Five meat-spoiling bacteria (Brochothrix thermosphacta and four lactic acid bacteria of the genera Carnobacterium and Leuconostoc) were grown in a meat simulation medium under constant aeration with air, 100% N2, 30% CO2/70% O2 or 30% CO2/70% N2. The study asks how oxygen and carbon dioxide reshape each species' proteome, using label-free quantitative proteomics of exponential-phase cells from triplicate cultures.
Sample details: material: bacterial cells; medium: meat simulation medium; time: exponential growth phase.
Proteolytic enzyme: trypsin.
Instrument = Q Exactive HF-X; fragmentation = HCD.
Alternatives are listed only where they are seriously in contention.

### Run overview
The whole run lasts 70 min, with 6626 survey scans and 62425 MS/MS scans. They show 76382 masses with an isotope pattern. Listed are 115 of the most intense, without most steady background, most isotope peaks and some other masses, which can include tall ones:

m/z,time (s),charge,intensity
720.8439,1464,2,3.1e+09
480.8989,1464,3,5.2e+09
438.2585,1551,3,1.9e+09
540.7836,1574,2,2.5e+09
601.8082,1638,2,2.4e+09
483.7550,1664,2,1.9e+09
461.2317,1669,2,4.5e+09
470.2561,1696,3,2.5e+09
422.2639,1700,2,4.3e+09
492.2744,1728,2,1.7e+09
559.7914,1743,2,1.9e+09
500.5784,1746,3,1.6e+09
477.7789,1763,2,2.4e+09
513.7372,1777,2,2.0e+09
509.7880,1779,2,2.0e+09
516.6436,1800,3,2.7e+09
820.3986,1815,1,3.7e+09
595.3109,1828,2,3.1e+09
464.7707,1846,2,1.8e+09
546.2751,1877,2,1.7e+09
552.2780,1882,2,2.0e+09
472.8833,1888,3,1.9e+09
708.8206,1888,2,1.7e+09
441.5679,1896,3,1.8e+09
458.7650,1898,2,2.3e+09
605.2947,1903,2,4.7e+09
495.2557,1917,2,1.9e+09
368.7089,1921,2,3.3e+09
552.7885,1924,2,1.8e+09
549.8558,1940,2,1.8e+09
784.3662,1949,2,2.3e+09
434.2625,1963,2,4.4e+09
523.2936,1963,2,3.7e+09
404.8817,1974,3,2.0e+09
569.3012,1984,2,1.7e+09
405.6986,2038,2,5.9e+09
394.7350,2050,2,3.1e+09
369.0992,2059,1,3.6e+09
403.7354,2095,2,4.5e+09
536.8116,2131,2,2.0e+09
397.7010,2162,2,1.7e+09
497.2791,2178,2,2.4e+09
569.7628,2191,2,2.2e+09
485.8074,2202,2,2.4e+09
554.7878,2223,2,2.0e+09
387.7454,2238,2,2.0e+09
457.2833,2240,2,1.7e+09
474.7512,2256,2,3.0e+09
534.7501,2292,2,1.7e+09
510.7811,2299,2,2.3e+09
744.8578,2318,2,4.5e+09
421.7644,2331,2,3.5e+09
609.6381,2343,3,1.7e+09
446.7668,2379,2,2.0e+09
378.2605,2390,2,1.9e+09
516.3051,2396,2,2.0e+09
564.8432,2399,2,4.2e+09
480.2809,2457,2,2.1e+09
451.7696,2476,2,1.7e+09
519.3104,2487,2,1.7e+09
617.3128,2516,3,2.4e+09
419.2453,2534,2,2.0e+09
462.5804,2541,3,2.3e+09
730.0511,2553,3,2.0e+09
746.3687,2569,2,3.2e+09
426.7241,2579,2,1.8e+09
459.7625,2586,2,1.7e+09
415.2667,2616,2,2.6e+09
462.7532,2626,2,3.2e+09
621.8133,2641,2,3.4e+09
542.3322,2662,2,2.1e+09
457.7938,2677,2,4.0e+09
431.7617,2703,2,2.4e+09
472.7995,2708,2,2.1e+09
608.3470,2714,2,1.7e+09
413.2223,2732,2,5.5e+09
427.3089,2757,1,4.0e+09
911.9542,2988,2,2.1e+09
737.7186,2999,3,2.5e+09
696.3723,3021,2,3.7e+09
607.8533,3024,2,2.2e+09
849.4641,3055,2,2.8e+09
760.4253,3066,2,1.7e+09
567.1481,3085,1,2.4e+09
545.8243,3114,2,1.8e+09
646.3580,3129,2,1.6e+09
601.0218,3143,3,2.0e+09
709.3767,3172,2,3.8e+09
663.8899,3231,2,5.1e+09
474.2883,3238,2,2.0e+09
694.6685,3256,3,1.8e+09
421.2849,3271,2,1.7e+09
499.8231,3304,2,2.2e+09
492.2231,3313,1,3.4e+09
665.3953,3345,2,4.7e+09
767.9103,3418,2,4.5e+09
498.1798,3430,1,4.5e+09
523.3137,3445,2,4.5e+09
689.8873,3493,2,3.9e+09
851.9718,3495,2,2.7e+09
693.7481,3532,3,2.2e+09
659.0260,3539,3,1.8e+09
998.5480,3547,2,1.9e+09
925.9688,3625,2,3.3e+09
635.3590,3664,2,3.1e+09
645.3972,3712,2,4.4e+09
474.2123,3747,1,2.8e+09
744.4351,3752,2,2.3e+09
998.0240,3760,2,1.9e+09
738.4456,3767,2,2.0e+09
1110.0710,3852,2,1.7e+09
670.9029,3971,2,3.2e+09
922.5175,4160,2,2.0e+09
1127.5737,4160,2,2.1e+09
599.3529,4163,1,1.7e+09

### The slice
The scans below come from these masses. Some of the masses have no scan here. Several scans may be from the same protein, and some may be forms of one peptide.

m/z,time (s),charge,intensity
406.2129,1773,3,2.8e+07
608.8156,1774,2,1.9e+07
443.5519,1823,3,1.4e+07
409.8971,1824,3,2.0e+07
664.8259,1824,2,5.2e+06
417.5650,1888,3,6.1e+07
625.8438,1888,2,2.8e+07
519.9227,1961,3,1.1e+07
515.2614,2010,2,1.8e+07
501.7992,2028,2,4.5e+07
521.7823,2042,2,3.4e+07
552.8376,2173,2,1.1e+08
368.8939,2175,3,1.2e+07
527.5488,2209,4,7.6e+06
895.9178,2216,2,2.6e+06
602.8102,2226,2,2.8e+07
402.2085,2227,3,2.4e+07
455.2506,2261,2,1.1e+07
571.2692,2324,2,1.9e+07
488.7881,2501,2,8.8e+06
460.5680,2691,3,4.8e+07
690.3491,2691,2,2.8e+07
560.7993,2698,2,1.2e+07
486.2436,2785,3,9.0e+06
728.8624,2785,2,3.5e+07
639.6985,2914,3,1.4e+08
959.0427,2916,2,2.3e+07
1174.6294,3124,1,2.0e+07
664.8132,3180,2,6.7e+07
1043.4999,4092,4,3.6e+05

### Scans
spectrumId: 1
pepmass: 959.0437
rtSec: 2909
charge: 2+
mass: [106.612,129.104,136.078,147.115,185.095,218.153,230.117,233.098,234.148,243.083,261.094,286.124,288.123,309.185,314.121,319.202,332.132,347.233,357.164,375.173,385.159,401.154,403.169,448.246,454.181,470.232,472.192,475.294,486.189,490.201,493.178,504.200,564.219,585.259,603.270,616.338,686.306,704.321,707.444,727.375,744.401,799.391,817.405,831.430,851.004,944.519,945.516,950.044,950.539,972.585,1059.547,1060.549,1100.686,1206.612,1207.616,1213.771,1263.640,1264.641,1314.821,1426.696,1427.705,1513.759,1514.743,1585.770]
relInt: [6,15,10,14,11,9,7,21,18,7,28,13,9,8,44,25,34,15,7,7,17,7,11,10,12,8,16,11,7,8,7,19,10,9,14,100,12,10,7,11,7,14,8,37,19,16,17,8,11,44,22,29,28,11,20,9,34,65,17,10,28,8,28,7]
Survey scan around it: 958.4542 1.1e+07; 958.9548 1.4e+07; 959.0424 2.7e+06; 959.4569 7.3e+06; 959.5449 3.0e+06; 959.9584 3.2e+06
Proposed sequence: TDTGEVTIKPTSLVQLSK
Confidence: almost certain, 99%
Fragment annotation:
- 972.585: y9
- 1100.686: y10
- 851.004: y16 2+
- 504.200: b5
- 234.148: y2
- 1314.821: y12
- 129.104: y1-H2O
- 347.233: y3
- 799.391: b8-H2O
- 147.115: y1
- 603.270: b6
- 686.306: b7-H2O
- 950.539: parent-NH3 2+
- 475.294: y4
- 704.321: b7
- 1213.771: y11
- 288.123: internal-TGE
- 585.259: b6-H2O
- 817.405: b8
- 950.044: parent-H2O 2+
- 486.189: b5-H2O
- 707.444: y13 2+
Probably mixed in: EMAASYGFDISQPAETAK [z=2] - y2 218.153, b2 261.094, y3 319.202, b3 332.132, b4 403.169, y4 448.246, b5 490.201, y6 616.338, y7 744.401, y8 831.430, y9 944.519, y10 1059.547, y11 1206.612, y12 1263.640, y13 1426.696

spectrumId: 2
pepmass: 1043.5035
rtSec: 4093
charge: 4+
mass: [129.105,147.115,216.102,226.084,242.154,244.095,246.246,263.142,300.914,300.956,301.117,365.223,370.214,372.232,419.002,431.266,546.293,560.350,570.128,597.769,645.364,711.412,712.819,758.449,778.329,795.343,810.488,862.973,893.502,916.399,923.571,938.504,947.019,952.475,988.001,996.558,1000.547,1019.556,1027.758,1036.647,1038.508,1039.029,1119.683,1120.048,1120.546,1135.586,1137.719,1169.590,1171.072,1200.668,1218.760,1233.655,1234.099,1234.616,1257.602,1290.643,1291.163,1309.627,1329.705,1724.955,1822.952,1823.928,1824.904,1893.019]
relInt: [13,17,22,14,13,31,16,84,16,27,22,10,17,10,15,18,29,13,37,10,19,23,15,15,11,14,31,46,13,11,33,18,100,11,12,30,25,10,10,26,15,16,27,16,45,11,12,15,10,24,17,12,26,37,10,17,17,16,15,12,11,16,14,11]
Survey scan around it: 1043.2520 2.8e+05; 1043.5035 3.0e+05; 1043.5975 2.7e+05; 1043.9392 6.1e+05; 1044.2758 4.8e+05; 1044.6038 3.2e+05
Proposed sequence: NEGVDTTHNPEFTM(ox)LEVYTAYTDYKDVMDLTEGLIK at M+2
Confidence: highly likely, 90%
Fragment annotation:
- 1120.546: y19 2+ iso1
- 244.095: b2
- 1234.099: y21 2+
- 216.102: a2
- 301.117: b3
- 147.115: y1
- 1290.643: y22 2+
- 1120.048: y19 2+
- 712.819: b13-H2O 2+
- 1169.590: y20 2+
- 1038.508: y18 2+
- 795.343: b14 2+
- 226.084: b2-H2O
- 129.105: y1-H2O
- 1233.655: y11
- 988.001: y17 2+
- 916.399: b16 2+
- 952.475: y16 2+
- 1019.556: y9
- 597.769: b11 2+

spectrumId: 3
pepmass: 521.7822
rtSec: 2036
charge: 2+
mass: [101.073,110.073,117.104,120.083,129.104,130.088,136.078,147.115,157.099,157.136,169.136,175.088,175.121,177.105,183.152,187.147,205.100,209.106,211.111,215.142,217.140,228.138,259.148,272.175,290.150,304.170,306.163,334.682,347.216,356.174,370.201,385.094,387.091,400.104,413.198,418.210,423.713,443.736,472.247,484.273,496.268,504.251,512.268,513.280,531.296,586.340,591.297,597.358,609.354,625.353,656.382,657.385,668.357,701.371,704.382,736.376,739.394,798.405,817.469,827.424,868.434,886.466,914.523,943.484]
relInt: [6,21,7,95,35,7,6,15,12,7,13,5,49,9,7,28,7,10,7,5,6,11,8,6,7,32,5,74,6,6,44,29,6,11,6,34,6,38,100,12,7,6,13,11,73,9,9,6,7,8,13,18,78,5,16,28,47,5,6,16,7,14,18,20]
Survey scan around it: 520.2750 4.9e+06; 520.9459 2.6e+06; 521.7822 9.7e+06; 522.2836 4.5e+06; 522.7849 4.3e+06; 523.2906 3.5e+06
Proposed sequence: VGFAHLQDR
Confidence: more likely than not, 70%
Alternative assignments: VGFAHIQDR, less likely, 30%
The sequence fits with Ile and with Leu.
Fragment annotation (top candidate):
- 472.247: y8 2+
- 120.083: immonium F
- 668.357: y5
- 334.682: y5 2+
- 531.296: y4
- 175.121: y1
- 739.394: y6
- 370.201: y6 2+
- 443.736: y7 2+
- 129.104: a2
- 418.210: y3
- 304.170: b3
- 110.073: immonium H
- 943.484: y8
- 886.466: y7
- 512.268: b5
- 157.099: b2
- 484.273: a5
- 513.280: y4-H2O
- 209.106: internal-AH
- 177.105: internal-GF-CO
- 625.353: b6
- 205.100: internal-GF
- 290.150: y2
- 413.198: internal-GFAH
- 356.174: internal-FAH
- 101.073: immonium Q
- 597.358: a6

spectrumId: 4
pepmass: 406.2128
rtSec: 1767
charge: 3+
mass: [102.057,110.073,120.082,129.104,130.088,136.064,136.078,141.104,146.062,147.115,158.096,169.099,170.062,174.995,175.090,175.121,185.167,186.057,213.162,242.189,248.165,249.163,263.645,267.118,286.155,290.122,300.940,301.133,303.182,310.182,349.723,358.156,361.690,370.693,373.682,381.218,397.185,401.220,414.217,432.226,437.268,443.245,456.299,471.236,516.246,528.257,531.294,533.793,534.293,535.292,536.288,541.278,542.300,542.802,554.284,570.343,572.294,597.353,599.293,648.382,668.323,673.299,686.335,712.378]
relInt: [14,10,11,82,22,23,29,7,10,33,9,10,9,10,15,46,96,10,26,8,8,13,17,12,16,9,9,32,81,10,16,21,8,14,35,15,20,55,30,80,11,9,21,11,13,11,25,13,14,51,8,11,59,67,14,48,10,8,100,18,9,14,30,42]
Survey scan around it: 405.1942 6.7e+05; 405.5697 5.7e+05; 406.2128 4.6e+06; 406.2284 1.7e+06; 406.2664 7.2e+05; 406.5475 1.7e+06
Proposed sequence: YHGLTNVEQR
Confidence: almost certain, 99%
Fragment annotation:
- 303.182: y2
- 432.226: y3
- 175.121: y1
- 301.133: b2
- 686.335: b6
- 414.217: y3-H2O
- 136.078: immonium Y
- 531.294: y4
- 358.156: b3
- 286.155: y2-NH3
- 554.284: b5-H2O
- 102.057: immonium E
- 110.073: immonium H
- 572.294: b5
- 668.323: b6-H2O
- 158.096: y1-NH3
Probably mixed in: VLAM(ox)AYK [z=2] - y1 147.115, b2 213.162, y2 310.182, y3 381.218, y4 528.257, y5 599.293, y6 712.378

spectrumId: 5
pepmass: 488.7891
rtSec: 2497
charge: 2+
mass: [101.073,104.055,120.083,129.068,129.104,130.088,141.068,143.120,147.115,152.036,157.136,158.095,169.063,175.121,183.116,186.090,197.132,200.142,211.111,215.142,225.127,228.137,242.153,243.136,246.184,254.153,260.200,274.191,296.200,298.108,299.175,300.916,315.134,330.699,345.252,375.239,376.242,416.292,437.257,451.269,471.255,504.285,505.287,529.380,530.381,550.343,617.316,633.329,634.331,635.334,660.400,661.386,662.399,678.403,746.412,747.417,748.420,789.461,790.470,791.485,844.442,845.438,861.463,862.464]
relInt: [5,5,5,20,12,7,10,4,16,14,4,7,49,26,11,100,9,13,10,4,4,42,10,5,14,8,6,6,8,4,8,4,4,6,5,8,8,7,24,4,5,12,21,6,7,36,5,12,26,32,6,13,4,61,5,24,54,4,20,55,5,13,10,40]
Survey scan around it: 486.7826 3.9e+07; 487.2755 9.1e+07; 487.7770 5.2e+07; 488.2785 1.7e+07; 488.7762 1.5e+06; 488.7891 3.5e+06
Proposed sequence: GQIQIYVR
Confidence: almost certain, 99%
Fragment annotation:
- 186.090: b2
- 678.403: y5
- 791.485: y6
- 169.063: b2-NH3
- 550.343: y4
- 175.121: y1
- 437.257: y3
- 299.175: b3
- 158.095: a2
- 274.191: y2
- 101.073: immonium Q
Probably mixed in: INIEESIR [z=2] - b2 228.137, y3 375.239, y4 504.285, y5 633.329, y6 746.412

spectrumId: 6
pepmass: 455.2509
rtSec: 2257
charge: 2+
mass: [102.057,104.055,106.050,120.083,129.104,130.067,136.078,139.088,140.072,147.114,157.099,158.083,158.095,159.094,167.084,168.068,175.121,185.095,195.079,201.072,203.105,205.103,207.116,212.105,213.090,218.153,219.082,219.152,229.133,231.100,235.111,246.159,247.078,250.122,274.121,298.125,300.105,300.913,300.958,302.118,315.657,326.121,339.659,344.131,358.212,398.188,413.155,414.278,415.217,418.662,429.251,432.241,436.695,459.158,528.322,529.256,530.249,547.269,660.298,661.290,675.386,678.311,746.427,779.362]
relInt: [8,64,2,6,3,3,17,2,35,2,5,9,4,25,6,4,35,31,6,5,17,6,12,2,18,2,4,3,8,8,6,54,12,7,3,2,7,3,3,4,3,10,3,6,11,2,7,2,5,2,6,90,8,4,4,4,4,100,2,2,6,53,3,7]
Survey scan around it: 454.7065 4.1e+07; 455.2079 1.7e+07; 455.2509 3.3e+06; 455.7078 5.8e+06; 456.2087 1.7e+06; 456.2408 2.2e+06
Proposed sequence: YAFVAPNK
Confidence: highly likely, 90%
Fragment annotation:
- 136.078: immonium Y
- 207.116: a2
- 358.212: y3
- 429.251: y4
- 675.386: y6
- 235.111: b2
- 120.083: immonium F
- 528.322: y5
- 129.104: y1-H2O
- 746.427: y7
- 147.114: y1
Probably mixed in: ETMDWAR [z=2] - y1 175.121, b2 231.100, y2 246.159, y3 432.241, y4 547.269, y5 678.311, y6 779.362

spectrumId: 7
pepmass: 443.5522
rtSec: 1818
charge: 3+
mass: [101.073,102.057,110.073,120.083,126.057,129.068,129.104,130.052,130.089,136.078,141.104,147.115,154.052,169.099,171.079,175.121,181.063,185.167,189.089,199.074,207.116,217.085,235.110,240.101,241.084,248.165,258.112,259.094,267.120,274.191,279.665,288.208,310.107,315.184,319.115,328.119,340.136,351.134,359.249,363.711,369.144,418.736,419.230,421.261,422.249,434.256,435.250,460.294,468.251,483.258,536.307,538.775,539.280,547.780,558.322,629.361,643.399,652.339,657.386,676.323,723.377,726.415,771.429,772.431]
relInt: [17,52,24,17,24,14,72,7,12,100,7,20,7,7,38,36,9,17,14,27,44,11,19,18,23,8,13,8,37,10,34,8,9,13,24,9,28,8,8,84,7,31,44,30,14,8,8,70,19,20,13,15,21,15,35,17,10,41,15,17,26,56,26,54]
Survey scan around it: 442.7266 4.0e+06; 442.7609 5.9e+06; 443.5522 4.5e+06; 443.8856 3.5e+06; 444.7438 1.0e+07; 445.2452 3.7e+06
Proposed sequence: ESEEQPAHFVR
Confidence: almost certain, 99%
Fragment annotation:
- 363.711: y6 2+
- 726.415: y6
- 102.057: a1
- 419.230: y7-NH3 2+
- 175.121: y1
- 558.322: y4
- 279.665: y4 2+
- 421.261: y3
- 199.074: b2-H2O
- 110.073: immonium H
- 483.258: y8-H2O 2+
- 120.083: immonium F
- 101.073: immonium Q
- 629.361: y5
- 547.780: y9-H2O 2+
- 189.089: a2
- 315.184: y5 2+
- 217.085: b2
- 274.191: y2
- 328.119: b3-H2O

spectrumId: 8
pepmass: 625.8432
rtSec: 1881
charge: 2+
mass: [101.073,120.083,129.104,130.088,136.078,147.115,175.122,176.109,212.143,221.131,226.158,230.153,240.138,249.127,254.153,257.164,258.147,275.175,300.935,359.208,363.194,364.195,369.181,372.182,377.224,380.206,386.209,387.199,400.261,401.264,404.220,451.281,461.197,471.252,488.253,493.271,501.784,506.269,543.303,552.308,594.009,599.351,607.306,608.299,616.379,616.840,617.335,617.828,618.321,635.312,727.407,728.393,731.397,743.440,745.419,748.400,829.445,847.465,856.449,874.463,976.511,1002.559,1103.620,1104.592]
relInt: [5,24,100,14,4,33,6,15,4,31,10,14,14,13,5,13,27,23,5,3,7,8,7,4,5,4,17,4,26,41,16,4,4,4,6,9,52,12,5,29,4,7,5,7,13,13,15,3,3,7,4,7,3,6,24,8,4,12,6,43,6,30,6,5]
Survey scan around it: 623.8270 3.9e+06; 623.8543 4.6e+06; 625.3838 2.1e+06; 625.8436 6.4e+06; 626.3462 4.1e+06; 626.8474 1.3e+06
Proposed sequence: FTKEELVEQK
Confidence: almost certain, 99%
Fragment annotation:
- 129.104: y1-H2O
- 501.784: y8 2+
- 874.463: y7
- 147.115: y1
- 221.131: a2
- 1002.559: y8
- 552.308: y9 2+
- 258.147: y2-NH3
- 120.083: immonium F
- 745.419: y6
- 275.175: y2
- 386.209: y3-H2O
- 404.220: y3
- 617.335: parent-NH3 2+
- 130.088: y1-NH3
- 230.153: internal-TK
- 249.127: b2
- 616.840: parent-H2O 2+
- 257.164: y2-H2O
- 616.379: y5
- 506.269: b4
- 847.465: b7
- 493.271: y8-NH3 2+
- 748.400: b6
- 599.351: y5-NH3
- 728.393: y6-NH3
- 635.312: b5
- 976.511: b8
- 856.449: y7-H2O
- 488.253: b4-H2O
- 101.073: immonium Q
- 377.224: b3
- 543.303: y9-H2O 2+
- 212.143: internal-TK-H2O
- 372.182: internal-EEL
- 727.407: y6-H2O
- 471.252: internal-EELV
- 359.208: b3-H2O

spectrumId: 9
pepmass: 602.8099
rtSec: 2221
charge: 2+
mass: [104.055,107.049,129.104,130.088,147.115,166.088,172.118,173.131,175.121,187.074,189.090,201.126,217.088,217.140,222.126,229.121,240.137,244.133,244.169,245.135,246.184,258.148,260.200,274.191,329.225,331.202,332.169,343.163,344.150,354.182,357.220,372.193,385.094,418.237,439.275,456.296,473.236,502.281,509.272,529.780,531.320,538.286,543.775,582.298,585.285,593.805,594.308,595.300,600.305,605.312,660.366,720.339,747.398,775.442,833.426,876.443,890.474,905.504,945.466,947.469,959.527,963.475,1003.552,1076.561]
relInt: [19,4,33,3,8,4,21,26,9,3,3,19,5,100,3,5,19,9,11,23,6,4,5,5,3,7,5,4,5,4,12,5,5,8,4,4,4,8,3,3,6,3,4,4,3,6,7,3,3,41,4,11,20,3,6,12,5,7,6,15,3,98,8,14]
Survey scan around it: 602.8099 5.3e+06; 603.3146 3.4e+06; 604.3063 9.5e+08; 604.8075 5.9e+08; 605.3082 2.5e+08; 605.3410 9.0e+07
Proposed sequence: EKNIDPFGER
Confidence: almost certain, 99%
Fragment annotation:
- 605.312: y5
- 240.137: b2-H2O
- 947.469: y8
- 720.339: y6
- 175.121: y1
- 594.308: parent-H2O 2+ iso1
- 593.805: parent-H2O 2+
- 833.426: y7
- 372.193: b3
- 258.148: b2
- 582.298: b5-H2O
- 354.182: b3-H2O
- 538.286: y9 2+
- 600.305: b5

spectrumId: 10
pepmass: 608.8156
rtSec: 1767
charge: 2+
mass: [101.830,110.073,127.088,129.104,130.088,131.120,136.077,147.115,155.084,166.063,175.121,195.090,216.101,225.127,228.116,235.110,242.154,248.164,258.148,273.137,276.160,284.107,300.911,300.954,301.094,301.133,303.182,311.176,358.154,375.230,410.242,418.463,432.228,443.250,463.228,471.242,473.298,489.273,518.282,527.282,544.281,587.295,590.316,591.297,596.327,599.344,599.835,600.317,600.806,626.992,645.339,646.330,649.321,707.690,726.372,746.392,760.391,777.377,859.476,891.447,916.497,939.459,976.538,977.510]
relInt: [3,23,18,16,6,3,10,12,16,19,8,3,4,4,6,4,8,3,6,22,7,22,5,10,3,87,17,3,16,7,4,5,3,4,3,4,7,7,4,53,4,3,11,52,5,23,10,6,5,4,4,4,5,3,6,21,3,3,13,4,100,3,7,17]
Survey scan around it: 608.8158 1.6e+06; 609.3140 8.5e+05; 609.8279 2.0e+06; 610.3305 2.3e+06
The same neutral mass as scan 4, at another charge and at about the same time. Shared peaks include that scan's b2, b3, y1, y2 and y3.
Proposed sequence: YHGLTNVEQR
Confidence: almost certain, 99%
Fragment annotation:
- 916.497: y8
- 301.133: b2
- 527.282: y9 2+
- 110.073: immonium H
- 273.137: a2
- 746.392: y6
- 303.182: y2
- 358.154: b3
- 859.476: y7
- 136.077: immonium Y
- 175.121: y1
- 645.339: y5
- 471.242: b4
- 518.282: y9-H2O 2+
- 216.101: internal-TN
- 432.228: y3
- 195.090: internal-HG

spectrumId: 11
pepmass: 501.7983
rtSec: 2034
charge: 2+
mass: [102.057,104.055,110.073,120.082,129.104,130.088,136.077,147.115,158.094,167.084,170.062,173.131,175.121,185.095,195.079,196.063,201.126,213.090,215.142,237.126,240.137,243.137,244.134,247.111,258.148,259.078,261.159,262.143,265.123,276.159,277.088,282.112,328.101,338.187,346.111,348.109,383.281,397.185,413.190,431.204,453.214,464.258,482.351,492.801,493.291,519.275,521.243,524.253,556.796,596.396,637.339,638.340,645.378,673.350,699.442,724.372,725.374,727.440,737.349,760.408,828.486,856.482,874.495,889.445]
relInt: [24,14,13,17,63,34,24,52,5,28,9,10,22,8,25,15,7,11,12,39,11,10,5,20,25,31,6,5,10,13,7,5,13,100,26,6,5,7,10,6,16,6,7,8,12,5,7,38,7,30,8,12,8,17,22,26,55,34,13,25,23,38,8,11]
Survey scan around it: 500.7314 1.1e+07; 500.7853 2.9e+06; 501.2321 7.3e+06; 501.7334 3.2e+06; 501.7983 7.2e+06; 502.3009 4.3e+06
Proposed sequence: RLIVGGMEK
Confidence: almost certain, 99%
Fragment annotation:
- 129.104: y1-H2O
- 147.115: y1
- 856.482: b8
- 130.088: y1-NH3
- 727.440: b7
- 596.396: b6
- 258.148: y2-H2O
- 102.057: immonium E
- 828.486: a8
- 699.442: a7
- 104.055: immonium M
- 276.159: y2
- 521.243: y5
- 482.351: b4
- 383.281: b3
Probably mixed in: EM(ox)SLADYR [z=2] - y1 175.121, b2 277.088, y2 338.187, y3 453.214, y4 524.253, y5 637.339, y6 724.372

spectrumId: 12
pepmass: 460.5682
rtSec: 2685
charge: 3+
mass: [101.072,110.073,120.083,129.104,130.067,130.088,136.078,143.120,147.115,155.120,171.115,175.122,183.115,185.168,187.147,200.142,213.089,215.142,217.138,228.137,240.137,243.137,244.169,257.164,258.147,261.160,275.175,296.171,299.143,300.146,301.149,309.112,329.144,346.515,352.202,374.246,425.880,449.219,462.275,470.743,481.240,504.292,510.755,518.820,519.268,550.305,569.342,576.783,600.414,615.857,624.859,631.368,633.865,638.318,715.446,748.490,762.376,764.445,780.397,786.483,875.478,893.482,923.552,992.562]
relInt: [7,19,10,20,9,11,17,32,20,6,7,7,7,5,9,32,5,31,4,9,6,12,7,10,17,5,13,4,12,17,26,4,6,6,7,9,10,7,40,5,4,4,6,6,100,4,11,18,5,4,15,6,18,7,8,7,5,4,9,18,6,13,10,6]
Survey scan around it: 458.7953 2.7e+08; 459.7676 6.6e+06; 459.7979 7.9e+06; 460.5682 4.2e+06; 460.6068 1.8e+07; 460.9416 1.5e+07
Proposed sequence: NIDPFGERFER
Confidence: highly likely, 90%
Fragment annotation:
- 519.268: y8 2+
- 200.142: a2
- 576.783: y9 2+
- 120.083: immonium F
- 228.137: b2
- 175.122: y1
- 346.515: y8 3+
- 510.755: y8-NH3 2+
- 470.743: y7 2+
Probably mixed in: IETLHADLLVQK [z=3] - y1 147.115, b2 243.137, y2 275.175, y3 374.246, y5 600.414, y6 715.446, b7 780.397, y7 786.483, b8 893.482

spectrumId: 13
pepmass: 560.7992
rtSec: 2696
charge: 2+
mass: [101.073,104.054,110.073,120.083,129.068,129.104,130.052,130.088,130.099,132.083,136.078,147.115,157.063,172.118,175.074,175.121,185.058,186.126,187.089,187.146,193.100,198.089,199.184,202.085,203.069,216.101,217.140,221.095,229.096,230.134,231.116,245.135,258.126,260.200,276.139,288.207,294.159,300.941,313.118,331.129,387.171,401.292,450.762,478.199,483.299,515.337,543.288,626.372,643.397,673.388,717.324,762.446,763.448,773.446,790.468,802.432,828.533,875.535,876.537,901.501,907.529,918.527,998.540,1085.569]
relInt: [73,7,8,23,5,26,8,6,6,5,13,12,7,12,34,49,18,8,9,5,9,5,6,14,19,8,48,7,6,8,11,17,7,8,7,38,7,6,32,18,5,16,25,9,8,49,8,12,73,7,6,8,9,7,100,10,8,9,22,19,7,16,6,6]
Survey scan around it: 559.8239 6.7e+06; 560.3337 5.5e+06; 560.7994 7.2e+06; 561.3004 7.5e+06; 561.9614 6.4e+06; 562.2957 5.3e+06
Proposed sequence: DSQFQNIIR
Confidence: almost certain, 99%
Fragment annotation:
- 790.468: y6
- 643.397: y5
- 101.073: immonium Q
- 515.337: y4
- 175.121: y1
- 288.207: y2
- 175.074: a2
- 313.118: b3-H2O
- 120.083: immonium F
- 901.501: y7-NH3
- 203.069: b2
- 331.129: b3
- 185.058: b2-H2O
- 401.292: y3
- 918.527: y7
- 626.372: y5-NH3
- 478.199: b4
- 216.101: internal-SQ
- 276.139: internal-QF
- 773.446: y6-NH3
- 198.089: internal-SQ-H2O

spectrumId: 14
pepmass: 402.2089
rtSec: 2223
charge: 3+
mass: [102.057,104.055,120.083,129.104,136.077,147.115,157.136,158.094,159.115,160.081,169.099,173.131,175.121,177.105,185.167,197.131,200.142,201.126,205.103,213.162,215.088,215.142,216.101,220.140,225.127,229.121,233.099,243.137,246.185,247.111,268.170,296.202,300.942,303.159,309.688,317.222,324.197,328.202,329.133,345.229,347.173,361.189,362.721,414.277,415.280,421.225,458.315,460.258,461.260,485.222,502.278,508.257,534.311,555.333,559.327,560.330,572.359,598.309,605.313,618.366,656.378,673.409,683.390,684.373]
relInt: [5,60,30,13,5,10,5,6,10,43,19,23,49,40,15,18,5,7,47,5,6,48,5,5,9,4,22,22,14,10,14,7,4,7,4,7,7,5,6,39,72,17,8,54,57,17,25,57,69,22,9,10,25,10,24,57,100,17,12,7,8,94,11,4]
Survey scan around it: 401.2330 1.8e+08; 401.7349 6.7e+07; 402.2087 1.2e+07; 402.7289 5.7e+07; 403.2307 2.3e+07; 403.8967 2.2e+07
Proposed sequence: EKNIDPFGER
Confidence: highly likely, 90%
Fragment annotation:
- 175.121: y1
- 120.083: immonium F
- 361.189: y3
- 605.313: y5
- 508.257: y4
- 303.159: y5 2+
- 158.094: y1-NH3
- 102.057: a1
Probably mixed in: MTNLGIR [z=2] - b2 233.099, y3 345.229, y4 458.315, y5 572.359, y6 673.409

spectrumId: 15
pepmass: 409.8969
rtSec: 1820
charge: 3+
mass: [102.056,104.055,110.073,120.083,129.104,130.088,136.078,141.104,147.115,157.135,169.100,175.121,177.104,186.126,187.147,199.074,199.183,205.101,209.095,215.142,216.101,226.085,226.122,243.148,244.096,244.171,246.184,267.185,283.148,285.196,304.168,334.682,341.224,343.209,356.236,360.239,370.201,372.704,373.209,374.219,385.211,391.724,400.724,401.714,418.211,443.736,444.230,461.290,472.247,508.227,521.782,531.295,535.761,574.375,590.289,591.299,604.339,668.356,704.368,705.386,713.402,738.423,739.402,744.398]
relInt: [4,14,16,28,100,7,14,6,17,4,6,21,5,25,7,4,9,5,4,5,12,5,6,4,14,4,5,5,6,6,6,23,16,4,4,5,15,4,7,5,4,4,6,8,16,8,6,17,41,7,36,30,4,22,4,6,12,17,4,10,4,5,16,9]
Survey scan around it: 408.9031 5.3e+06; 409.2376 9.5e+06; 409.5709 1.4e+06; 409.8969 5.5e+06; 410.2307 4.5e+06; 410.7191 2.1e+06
Proposed sequence: GKVGFAHLQDR
Confidence: more likely than not, 70%
Alternative assignments: GKVGFAHIQDR, less likely, 30%
The sequence fits with Ile and with Leu.
Fragment annotation (top candidate):
- 472.247: y8 2+
- 521.782: y9 2+
- 531.295: y4
- 120.083: immonium F
- 186.126: b2
- 334.682: y5 2+
- 175.121: y1
- 668.356: y5
- 110.073: immonium H
- 418.211: y3
- 739.402: y6
- 370.201: y6 2+
- 443.736: y7 2+
- 285.196: b3
- 169.100: b2-NH3
- 304.168: internal-VGF
- 267.185: b3-H2O

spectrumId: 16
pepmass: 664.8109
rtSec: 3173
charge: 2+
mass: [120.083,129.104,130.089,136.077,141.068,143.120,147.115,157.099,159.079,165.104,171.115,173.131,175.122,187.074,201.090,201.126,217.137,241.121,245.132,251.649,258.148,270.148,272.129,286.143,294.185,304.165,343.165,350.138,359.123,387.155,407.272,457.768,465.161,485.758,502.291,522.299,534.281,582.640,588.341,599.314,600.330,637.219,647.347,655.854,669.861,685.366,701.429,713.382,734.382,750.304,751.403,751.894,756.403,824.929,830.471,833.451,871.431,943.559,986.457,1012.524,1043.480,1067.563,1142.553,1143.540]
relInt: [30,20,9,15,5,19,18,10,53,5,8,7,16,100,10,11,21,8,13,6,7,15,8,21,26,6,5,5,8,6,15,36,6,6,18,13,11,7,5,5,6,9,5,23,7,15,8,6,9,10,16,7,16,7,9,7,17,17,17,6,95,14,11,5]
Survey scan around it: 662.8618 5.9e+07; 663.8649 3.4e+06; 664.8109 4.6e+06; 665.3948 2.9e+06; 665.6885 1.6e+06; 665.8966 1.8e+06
Proposed sequence: DAVGDDAYDIFK
Confidence: almost certain, 99%
Fragment annotation:
- 187.074: b2
- 1043.480: y9
- 159.079: a2
- 120.083: immonium F
- 294.185: y2
- 286.143: b3
- 129.104: y1-H2O
- 143.120: internal-AV-CO
- 147.115: y1
- 986.457: y8
- 871.431: y7
- 756.403: y6
- 407.272: y3
- 136.077: immonium Y
- 685.366: y5
- 522.299: y4
- 1142.553: y10
- 157.099: internal-VG
- 130.089: y1-NH3
- 171.115: internal-AV
- 272.129: internal-VGD
- 359.123: internal-GDDA
- 258.148: a3
- 387.155: internal-VGDD
- 343.165: b4
- 350.138: internal-DAY

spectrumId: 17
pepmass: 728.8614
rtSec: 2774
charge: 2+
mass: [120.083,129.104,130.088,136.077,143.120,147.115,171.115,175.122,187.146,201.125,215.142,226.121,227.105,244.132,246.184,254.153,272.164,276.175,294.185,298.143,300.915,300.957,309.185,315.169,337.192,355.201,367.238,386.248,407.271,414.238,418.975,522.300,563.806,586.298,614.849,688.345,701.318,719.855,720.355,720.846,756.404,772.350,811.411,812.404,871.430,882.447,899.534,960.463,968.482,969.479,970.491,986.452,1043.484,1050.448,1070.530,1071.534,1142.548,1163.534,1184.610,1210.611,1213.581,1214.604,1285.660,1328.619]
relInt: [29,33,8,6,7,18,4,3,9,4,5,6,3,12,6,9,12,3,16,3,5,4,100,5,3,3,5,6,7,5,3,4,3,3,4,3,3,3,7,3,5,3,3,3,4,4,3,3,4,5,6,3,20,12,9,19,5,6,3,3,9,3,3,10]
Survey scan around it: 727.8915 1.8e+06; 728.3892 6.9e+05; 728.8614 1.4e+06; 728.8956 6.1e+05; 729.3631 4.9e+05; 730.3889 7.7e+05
Against scan 16, the neutral mass is about 128.10 Da heavier. Shared peaks include that scan's y2, y3, y4, y6, y7, y8, y9 and y10. Shifted by that mass: that scan's b2 to 315.169 (b3 here), b3 to 414.238 (b4 here).
Proposed sequence: KDAVGDDAYDIFK
Confidence: almost certain, 99%
Fragment annotation:
- 129.104: y1-H2O
- 120.083: immonium F
- 1043.484: y9
- 147.115: y1
- 294.185: y2
- 1050.448: b10
- 244.132: b2
- 1328.619: y12
- 1213.581: y11
- 130.088: y1-NH3
- 720.355: parent-NH3 2+
- 407.271: y3
- 226.121: b2-H2O
- 136.077: immonium Y
- 1163.534: b11
- 1142.548: y10
- 414.238: b4
- 756.404: y6
- 315.169: b3
- 871.430: y7
- 522.300: y4
- 986.452: y8
- 719.855: parent-H2O 2+
- 227.105: b2-NH3
- 586.298: b6
- 276.175: y2-H2O
- 701.318: b7
- 298.143: b3-NH3
- 772.350: b8

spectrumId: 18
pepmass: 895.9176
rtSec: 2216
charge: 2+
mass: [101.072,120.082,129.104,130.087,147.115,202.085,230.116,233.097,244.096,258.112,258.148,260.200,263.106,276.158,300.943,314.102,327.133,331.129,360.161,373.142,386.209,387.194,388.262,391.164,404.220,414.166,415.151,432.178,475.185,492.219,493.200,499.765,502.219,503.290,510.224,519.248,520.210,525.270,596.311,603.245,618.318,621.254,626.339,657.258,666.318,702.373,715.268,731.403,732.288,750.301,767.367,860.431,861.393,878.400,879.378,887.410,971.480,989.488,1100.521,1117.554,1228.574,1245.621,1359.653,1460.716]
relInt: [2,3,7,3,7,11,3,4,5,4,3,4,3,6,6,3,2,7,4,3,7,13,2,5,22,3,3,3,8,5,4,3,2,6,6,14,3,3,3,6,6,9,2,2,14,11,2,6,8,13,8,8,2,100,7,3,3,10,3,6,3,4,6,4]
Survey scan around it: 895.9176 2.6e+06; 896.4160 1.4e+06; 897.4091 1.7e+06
Proposed sequence: SNETNQQEELN(deam)DQLK
Confidence: almost certain, 99%
Fragment annotation:
- 202.085: b2
- 989.488: y8
- 331.129: b3
- 147.115: y1
- 129.104: y1-H2O
- 618.318: y5
- 731.403: y6
- 1117.554: y9
- 503.290: y4
- 1359.653: y11
- 1460.716: y12
- 1245.621: y10
- 260.200: y2
- 1100.521: y9-NH3
- 432.178: b4
- 887.410: parent-NH3 2+
- 971.480: y8-H2O
- 415.151: b4-NH3
- 414.166: b4-H2O
- 1228.574: y10-NH3
- 314.102: b3-NH3
- 130.087: y1-NH3
- 657.258: b6-NH3
- 388.262: y3
- 101.072: immonium Q

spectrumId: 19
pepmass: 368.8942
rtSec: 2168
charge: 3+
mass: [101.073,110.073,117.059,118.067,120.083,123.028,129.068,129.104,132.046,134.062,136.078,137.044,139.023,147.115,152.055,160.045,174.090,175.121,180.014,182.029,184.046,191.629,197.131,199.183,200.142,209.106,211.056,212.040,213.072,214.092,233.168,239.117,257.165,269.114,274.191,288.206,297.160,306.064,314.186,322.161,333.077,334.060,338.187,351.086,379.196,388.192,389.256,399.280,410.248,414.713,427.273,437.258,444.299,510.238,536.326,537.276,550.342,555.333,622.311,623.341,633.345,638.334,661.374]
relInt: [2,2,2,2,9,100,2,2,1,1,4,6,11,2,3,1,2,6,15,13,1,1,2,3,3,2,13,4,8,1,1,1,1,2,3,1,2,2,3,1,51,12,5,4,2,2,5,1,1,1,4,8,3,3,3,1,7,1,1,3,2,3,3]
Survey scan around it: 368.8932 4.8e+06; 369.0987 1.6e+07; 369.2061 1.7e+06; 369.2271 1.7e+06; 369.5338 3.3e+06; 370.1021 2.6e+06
Against scan 5, this peptide measures about 128.10 Da heavier. Recurring here: that scan's y1, y2, y3 and y4. Shifted by that mass: scan 5's b2 to 314.186 (b3 here), b3 to 427.273 (b4 here).
Proposed sequence: KGQIQIYVR
Confidence: highly likely, 90%
Fragment annotation:
- 437.258: y3
- 550.342: y4
- 175.121: y1
- 136.078: immonium Y
- 427.273: b4
- 274.191: y2
- 661.374: y5-NH3
- 314.186: b3
- 101.073: immonium Q
- 297.160: b3-NH3
- 555.333: b5
- 399.280: a4
- 410.248: b4-NH3
- 257.165: y2-NH3

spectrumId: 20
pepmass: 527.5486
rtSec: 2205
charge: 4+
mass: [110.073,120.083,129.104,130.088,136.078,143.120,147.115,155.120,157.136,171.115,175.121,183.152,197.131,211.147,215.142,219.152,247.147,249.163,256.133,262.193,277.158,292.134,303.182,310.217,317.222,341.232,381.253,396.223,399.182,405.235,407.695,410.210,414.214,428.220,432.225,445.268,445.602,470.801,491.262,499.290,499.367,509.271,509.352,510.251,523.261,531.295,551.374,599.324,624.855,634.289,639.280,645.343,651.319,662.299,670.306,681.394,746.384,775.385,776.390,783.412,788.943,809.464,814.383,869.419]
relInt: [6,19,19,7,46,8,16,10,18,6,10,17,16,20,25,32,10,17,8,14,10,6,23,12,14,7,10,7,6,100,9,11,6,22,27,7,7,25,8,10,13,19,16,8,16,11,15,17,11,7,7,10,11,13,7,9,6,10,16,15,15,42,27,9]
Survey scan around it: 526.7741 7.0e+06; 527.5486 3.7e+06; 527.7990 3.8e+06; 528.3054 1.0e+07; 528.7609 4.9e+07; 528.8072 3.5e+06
Compared with scan 10, this peptide measures about 890.55 Da heavier. Shared peaks include scan 10's y1, y2, y3, y5 and y6.
Proposed sequence: ALRPLPDKYHGLTNVEQR
Confidence: almost certain, 99%
Fragment annotation:
- 136.078: immonium Y
- 432.225: y3
- 303.182: y2
- 157.136: a2
- 788.943: b14 2+
- 551.374: b5
- 624.855: b11 2+
- 531.295: y4
- 175.121: y1
- 645.343: y5
- 681.394: b12 2+
- 341.232: b3
- 110.073: immonium H
- 414.214: y3-H2O
- 746.384: y6

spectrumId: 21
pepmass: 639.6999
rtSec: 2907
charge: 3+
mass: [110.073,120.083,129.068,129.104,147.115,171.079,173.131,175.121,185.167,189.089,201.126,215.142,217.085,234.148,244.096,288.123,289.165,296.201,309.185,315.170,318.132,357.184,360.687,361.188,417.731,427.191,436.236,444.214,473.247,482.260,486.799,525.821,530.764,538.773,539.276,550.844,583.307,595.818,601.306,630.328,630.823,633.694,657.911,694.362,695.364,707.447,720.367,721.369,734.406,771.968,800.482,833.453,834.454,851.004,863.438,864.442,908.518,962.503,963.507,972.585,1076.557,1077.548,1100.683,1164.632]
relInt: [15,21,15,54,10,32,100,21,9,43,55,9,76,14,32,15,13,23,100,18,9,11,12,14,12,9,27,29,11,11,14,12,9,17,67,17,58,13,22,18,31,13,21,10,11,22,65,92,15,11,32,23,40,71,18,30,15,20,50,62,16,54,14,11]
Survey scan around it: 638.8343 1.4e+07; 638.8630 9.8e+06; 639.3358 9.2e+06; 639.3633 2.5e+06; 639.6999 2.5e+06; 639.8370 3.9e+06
Same neutral mass as scan 1, at another charge and at about the same time. Recurring here: scan 1's y1, y2, y9, y10, y13 2+ and y16 2+.
Proposed sequence: TDTGEVTIKPTSLVQLSK
Confidence: almost certain, 99%
Fragment annotation:
- 217.085: b2
- 851.004: y16 2+
- 972.585: y9
- 129.104: y1-H2O
- 189.089: a2
- 800.482: y15 2+
- 707.447: y13 2+
- 657.911: y12 2+
- 550.844: y10 2+
- 908.518: y17 2+
- 288.123: internal-TGE
- 1100.683: y10
- 234.148: y2
- 486.799: y9 2+
- 633.694: parent-H2O 3+
- 771.968: y14 2+
- 147.115: y1
- 318.132: b3
Probably mixed in: SLNELHFFNR [z=2] - y1 175.121, b2 201.126, y2 289.165, b3 315.170, y3 436.236, b4 444.214, y4 583.307, b6 694.362, y5 720.367, y6 833.453

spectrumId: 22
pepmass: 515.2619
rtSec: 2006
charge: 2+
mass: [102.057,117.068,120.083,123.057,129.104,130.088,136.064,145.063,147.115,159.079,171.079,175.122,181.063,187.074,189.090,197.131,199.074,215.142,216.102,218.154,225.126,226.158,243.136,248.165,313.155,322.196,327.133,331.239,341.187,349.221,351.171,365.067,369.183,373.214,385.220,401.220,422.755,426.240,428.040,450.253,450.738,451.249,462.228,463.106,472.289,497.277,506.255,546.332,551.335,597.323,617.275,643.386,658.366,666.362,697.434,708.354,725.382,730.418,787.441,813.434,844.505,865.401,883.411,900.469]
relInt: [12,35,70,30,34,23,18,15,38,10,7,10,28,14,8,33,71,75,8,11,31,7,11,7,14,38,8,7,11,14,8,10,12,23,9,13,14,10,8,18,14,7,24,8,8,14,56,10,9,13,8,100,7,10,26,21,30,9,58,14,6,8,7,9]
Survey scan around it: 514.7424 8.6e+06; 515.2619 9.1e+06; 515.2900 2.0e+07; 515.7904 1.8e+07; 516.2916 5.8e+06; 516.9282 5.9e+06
Proposed sequence: ESFDRFTK
Confidence: almost certain, 99%
Fragment annotation:
- 199.074: b2-H2O
- 120.083: immonium F
- 506.255: parent-H2O 2+
- 147.115: y1
- 129.104: y1-H2O
- 130.088: y1-NH3
- 450.738: y7 2+
- 813.434: y6
- 102.057: a1
- 666.362: y5
- 551.335: y4
- 900.469: y7
- 189.090: a2
- 865.401: b7-H2O
- 617.275: b5-H2O
- 883.411: b7
- 248.165: y2

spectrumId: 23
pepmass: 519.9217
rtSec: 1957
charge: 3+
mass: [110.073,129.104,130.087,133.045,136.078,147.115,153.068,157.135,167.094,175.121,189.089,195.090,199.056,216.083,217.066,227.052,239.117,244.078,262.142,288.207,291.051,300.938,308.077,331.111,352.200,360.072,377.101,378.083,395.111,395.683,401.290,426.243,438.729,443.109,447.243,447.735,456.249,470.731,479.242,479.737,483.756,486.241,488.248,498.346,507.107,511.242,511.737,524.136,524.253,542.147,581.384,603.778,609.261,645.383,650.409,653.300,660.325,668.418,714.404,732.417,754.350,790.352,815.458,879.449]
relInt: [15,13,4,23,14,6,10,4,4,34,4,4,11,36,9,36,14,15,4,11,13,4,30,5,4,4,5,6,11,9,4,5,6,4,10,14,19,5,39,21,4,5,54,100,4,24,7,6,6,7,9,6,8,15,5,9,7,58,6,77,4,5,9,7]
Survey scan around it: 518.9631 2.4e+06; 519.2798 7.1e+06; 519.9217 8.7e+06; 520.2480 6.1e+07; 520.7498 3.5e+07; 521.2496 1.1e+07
Proposed sequence: THLSSELHEAYDR
Confidence: highly likely, 90%
Fragment annotation:
- 175.121: y1
- 110.073: immonium H
- 136.078: immonium Y
- 239.117: b2
- 395.683: y6 2+
- 653.300: y5
- 660.325: y11 2+
- 524.253: y4
- 603.778: y10 2+
- 790.352: y6
- 486.241: y12 3+
- 352.200: b3

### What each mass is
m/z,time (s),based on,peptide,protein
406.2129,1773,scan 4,YHGLTNVEQR,lysS
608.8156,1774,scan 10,YHGLTNVEQR,lysS
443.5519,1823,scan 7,ESEEQPAHFVR,Cd(2+)-exporting ATPase (A0AAW9K528)
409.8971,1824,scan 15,GKVGFAHLQDR (I or L uncertain),lysS
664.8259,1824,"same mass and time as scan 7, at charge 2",ESEEQPAHFVR,Cd(2+)-exporting ATPase (A0AAW9K528)
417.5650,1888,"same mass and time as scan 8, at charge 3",FTKEELVEQK,lysS
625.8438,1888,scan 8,FTKEELVEQK,lysS
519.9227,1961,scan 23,THLSSELHEAYDR,lysS
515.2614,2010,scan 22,ESFDRFTK,lysS
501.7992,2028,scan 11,RLIVGGMEK,lysS
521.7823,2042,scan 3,VGFAHLQDR (I or L uncertain),lysS
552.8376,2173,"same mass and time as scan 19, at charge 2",KGQIQIYVR,lysS
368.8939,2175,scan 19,KGQIQIYVR,lysS
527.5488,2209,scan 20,ALRPLPDKYHGLTNVEQR,lysS
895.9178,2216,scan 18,SNETNQQEELN(deam)DQLK,lysS
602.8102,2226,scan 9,EKNIDPFGER,lysS
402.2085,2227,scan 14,EKNIDPFGER,lysS
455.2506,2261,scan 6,YAFVAPNK,Cd(2+)-exporting ATPase (A0AAW9K528)
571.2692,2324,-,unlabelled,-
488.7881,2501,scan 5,GQIQIYVR,lysS
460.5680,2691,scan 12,NIDPFGERFER,lysS
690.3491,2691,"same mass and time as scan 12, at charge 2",NIDPFGERFER,lysS
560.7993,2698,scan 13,DSQFQNIIR,Cd(2+)-exporting ATPase (A0AAW9K528)
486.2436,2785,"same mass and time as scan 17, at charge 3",KDAVGDDAYDIFK,lysS
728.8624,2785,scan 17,KDAVGDDAYDIFK,lysS
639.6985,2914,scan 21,TDTGEVTIKPTSLVQLSK,lysS
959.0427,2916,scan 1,TDTGEVTIKPTSLVQLSK,lysS
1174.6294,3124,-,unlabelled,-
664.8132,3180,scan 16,DAVGDDAYDIFK,lysS
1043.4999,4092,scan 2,NEGVDTTHNPEFTM(ox)LEVYTAYTDYKDVMDLTEGLIK at M+2,lysS

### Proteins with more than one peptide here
- Scans 1, 2, 3, 4, 5, 8, 9, 10, 11, 12, 14, 15, 16, 17, 18, 19, 20, 21, 22 and 23: 17 peptides of Lysine--tRNA ligase (lysS, A0AAW9K339). These scans cover residues 2-16, 27-62, 78-110, 127-162, 175-182, 242-250 and 260-295 of its 499 residues.
- Scans 6, 7 and 13: 3 peptides of Cd(2+)-exporting ATPase (RAK27_01895, A0AAW9K528). These scans cover residues 200-208, 212-222 and 386-393 of its 602 residues.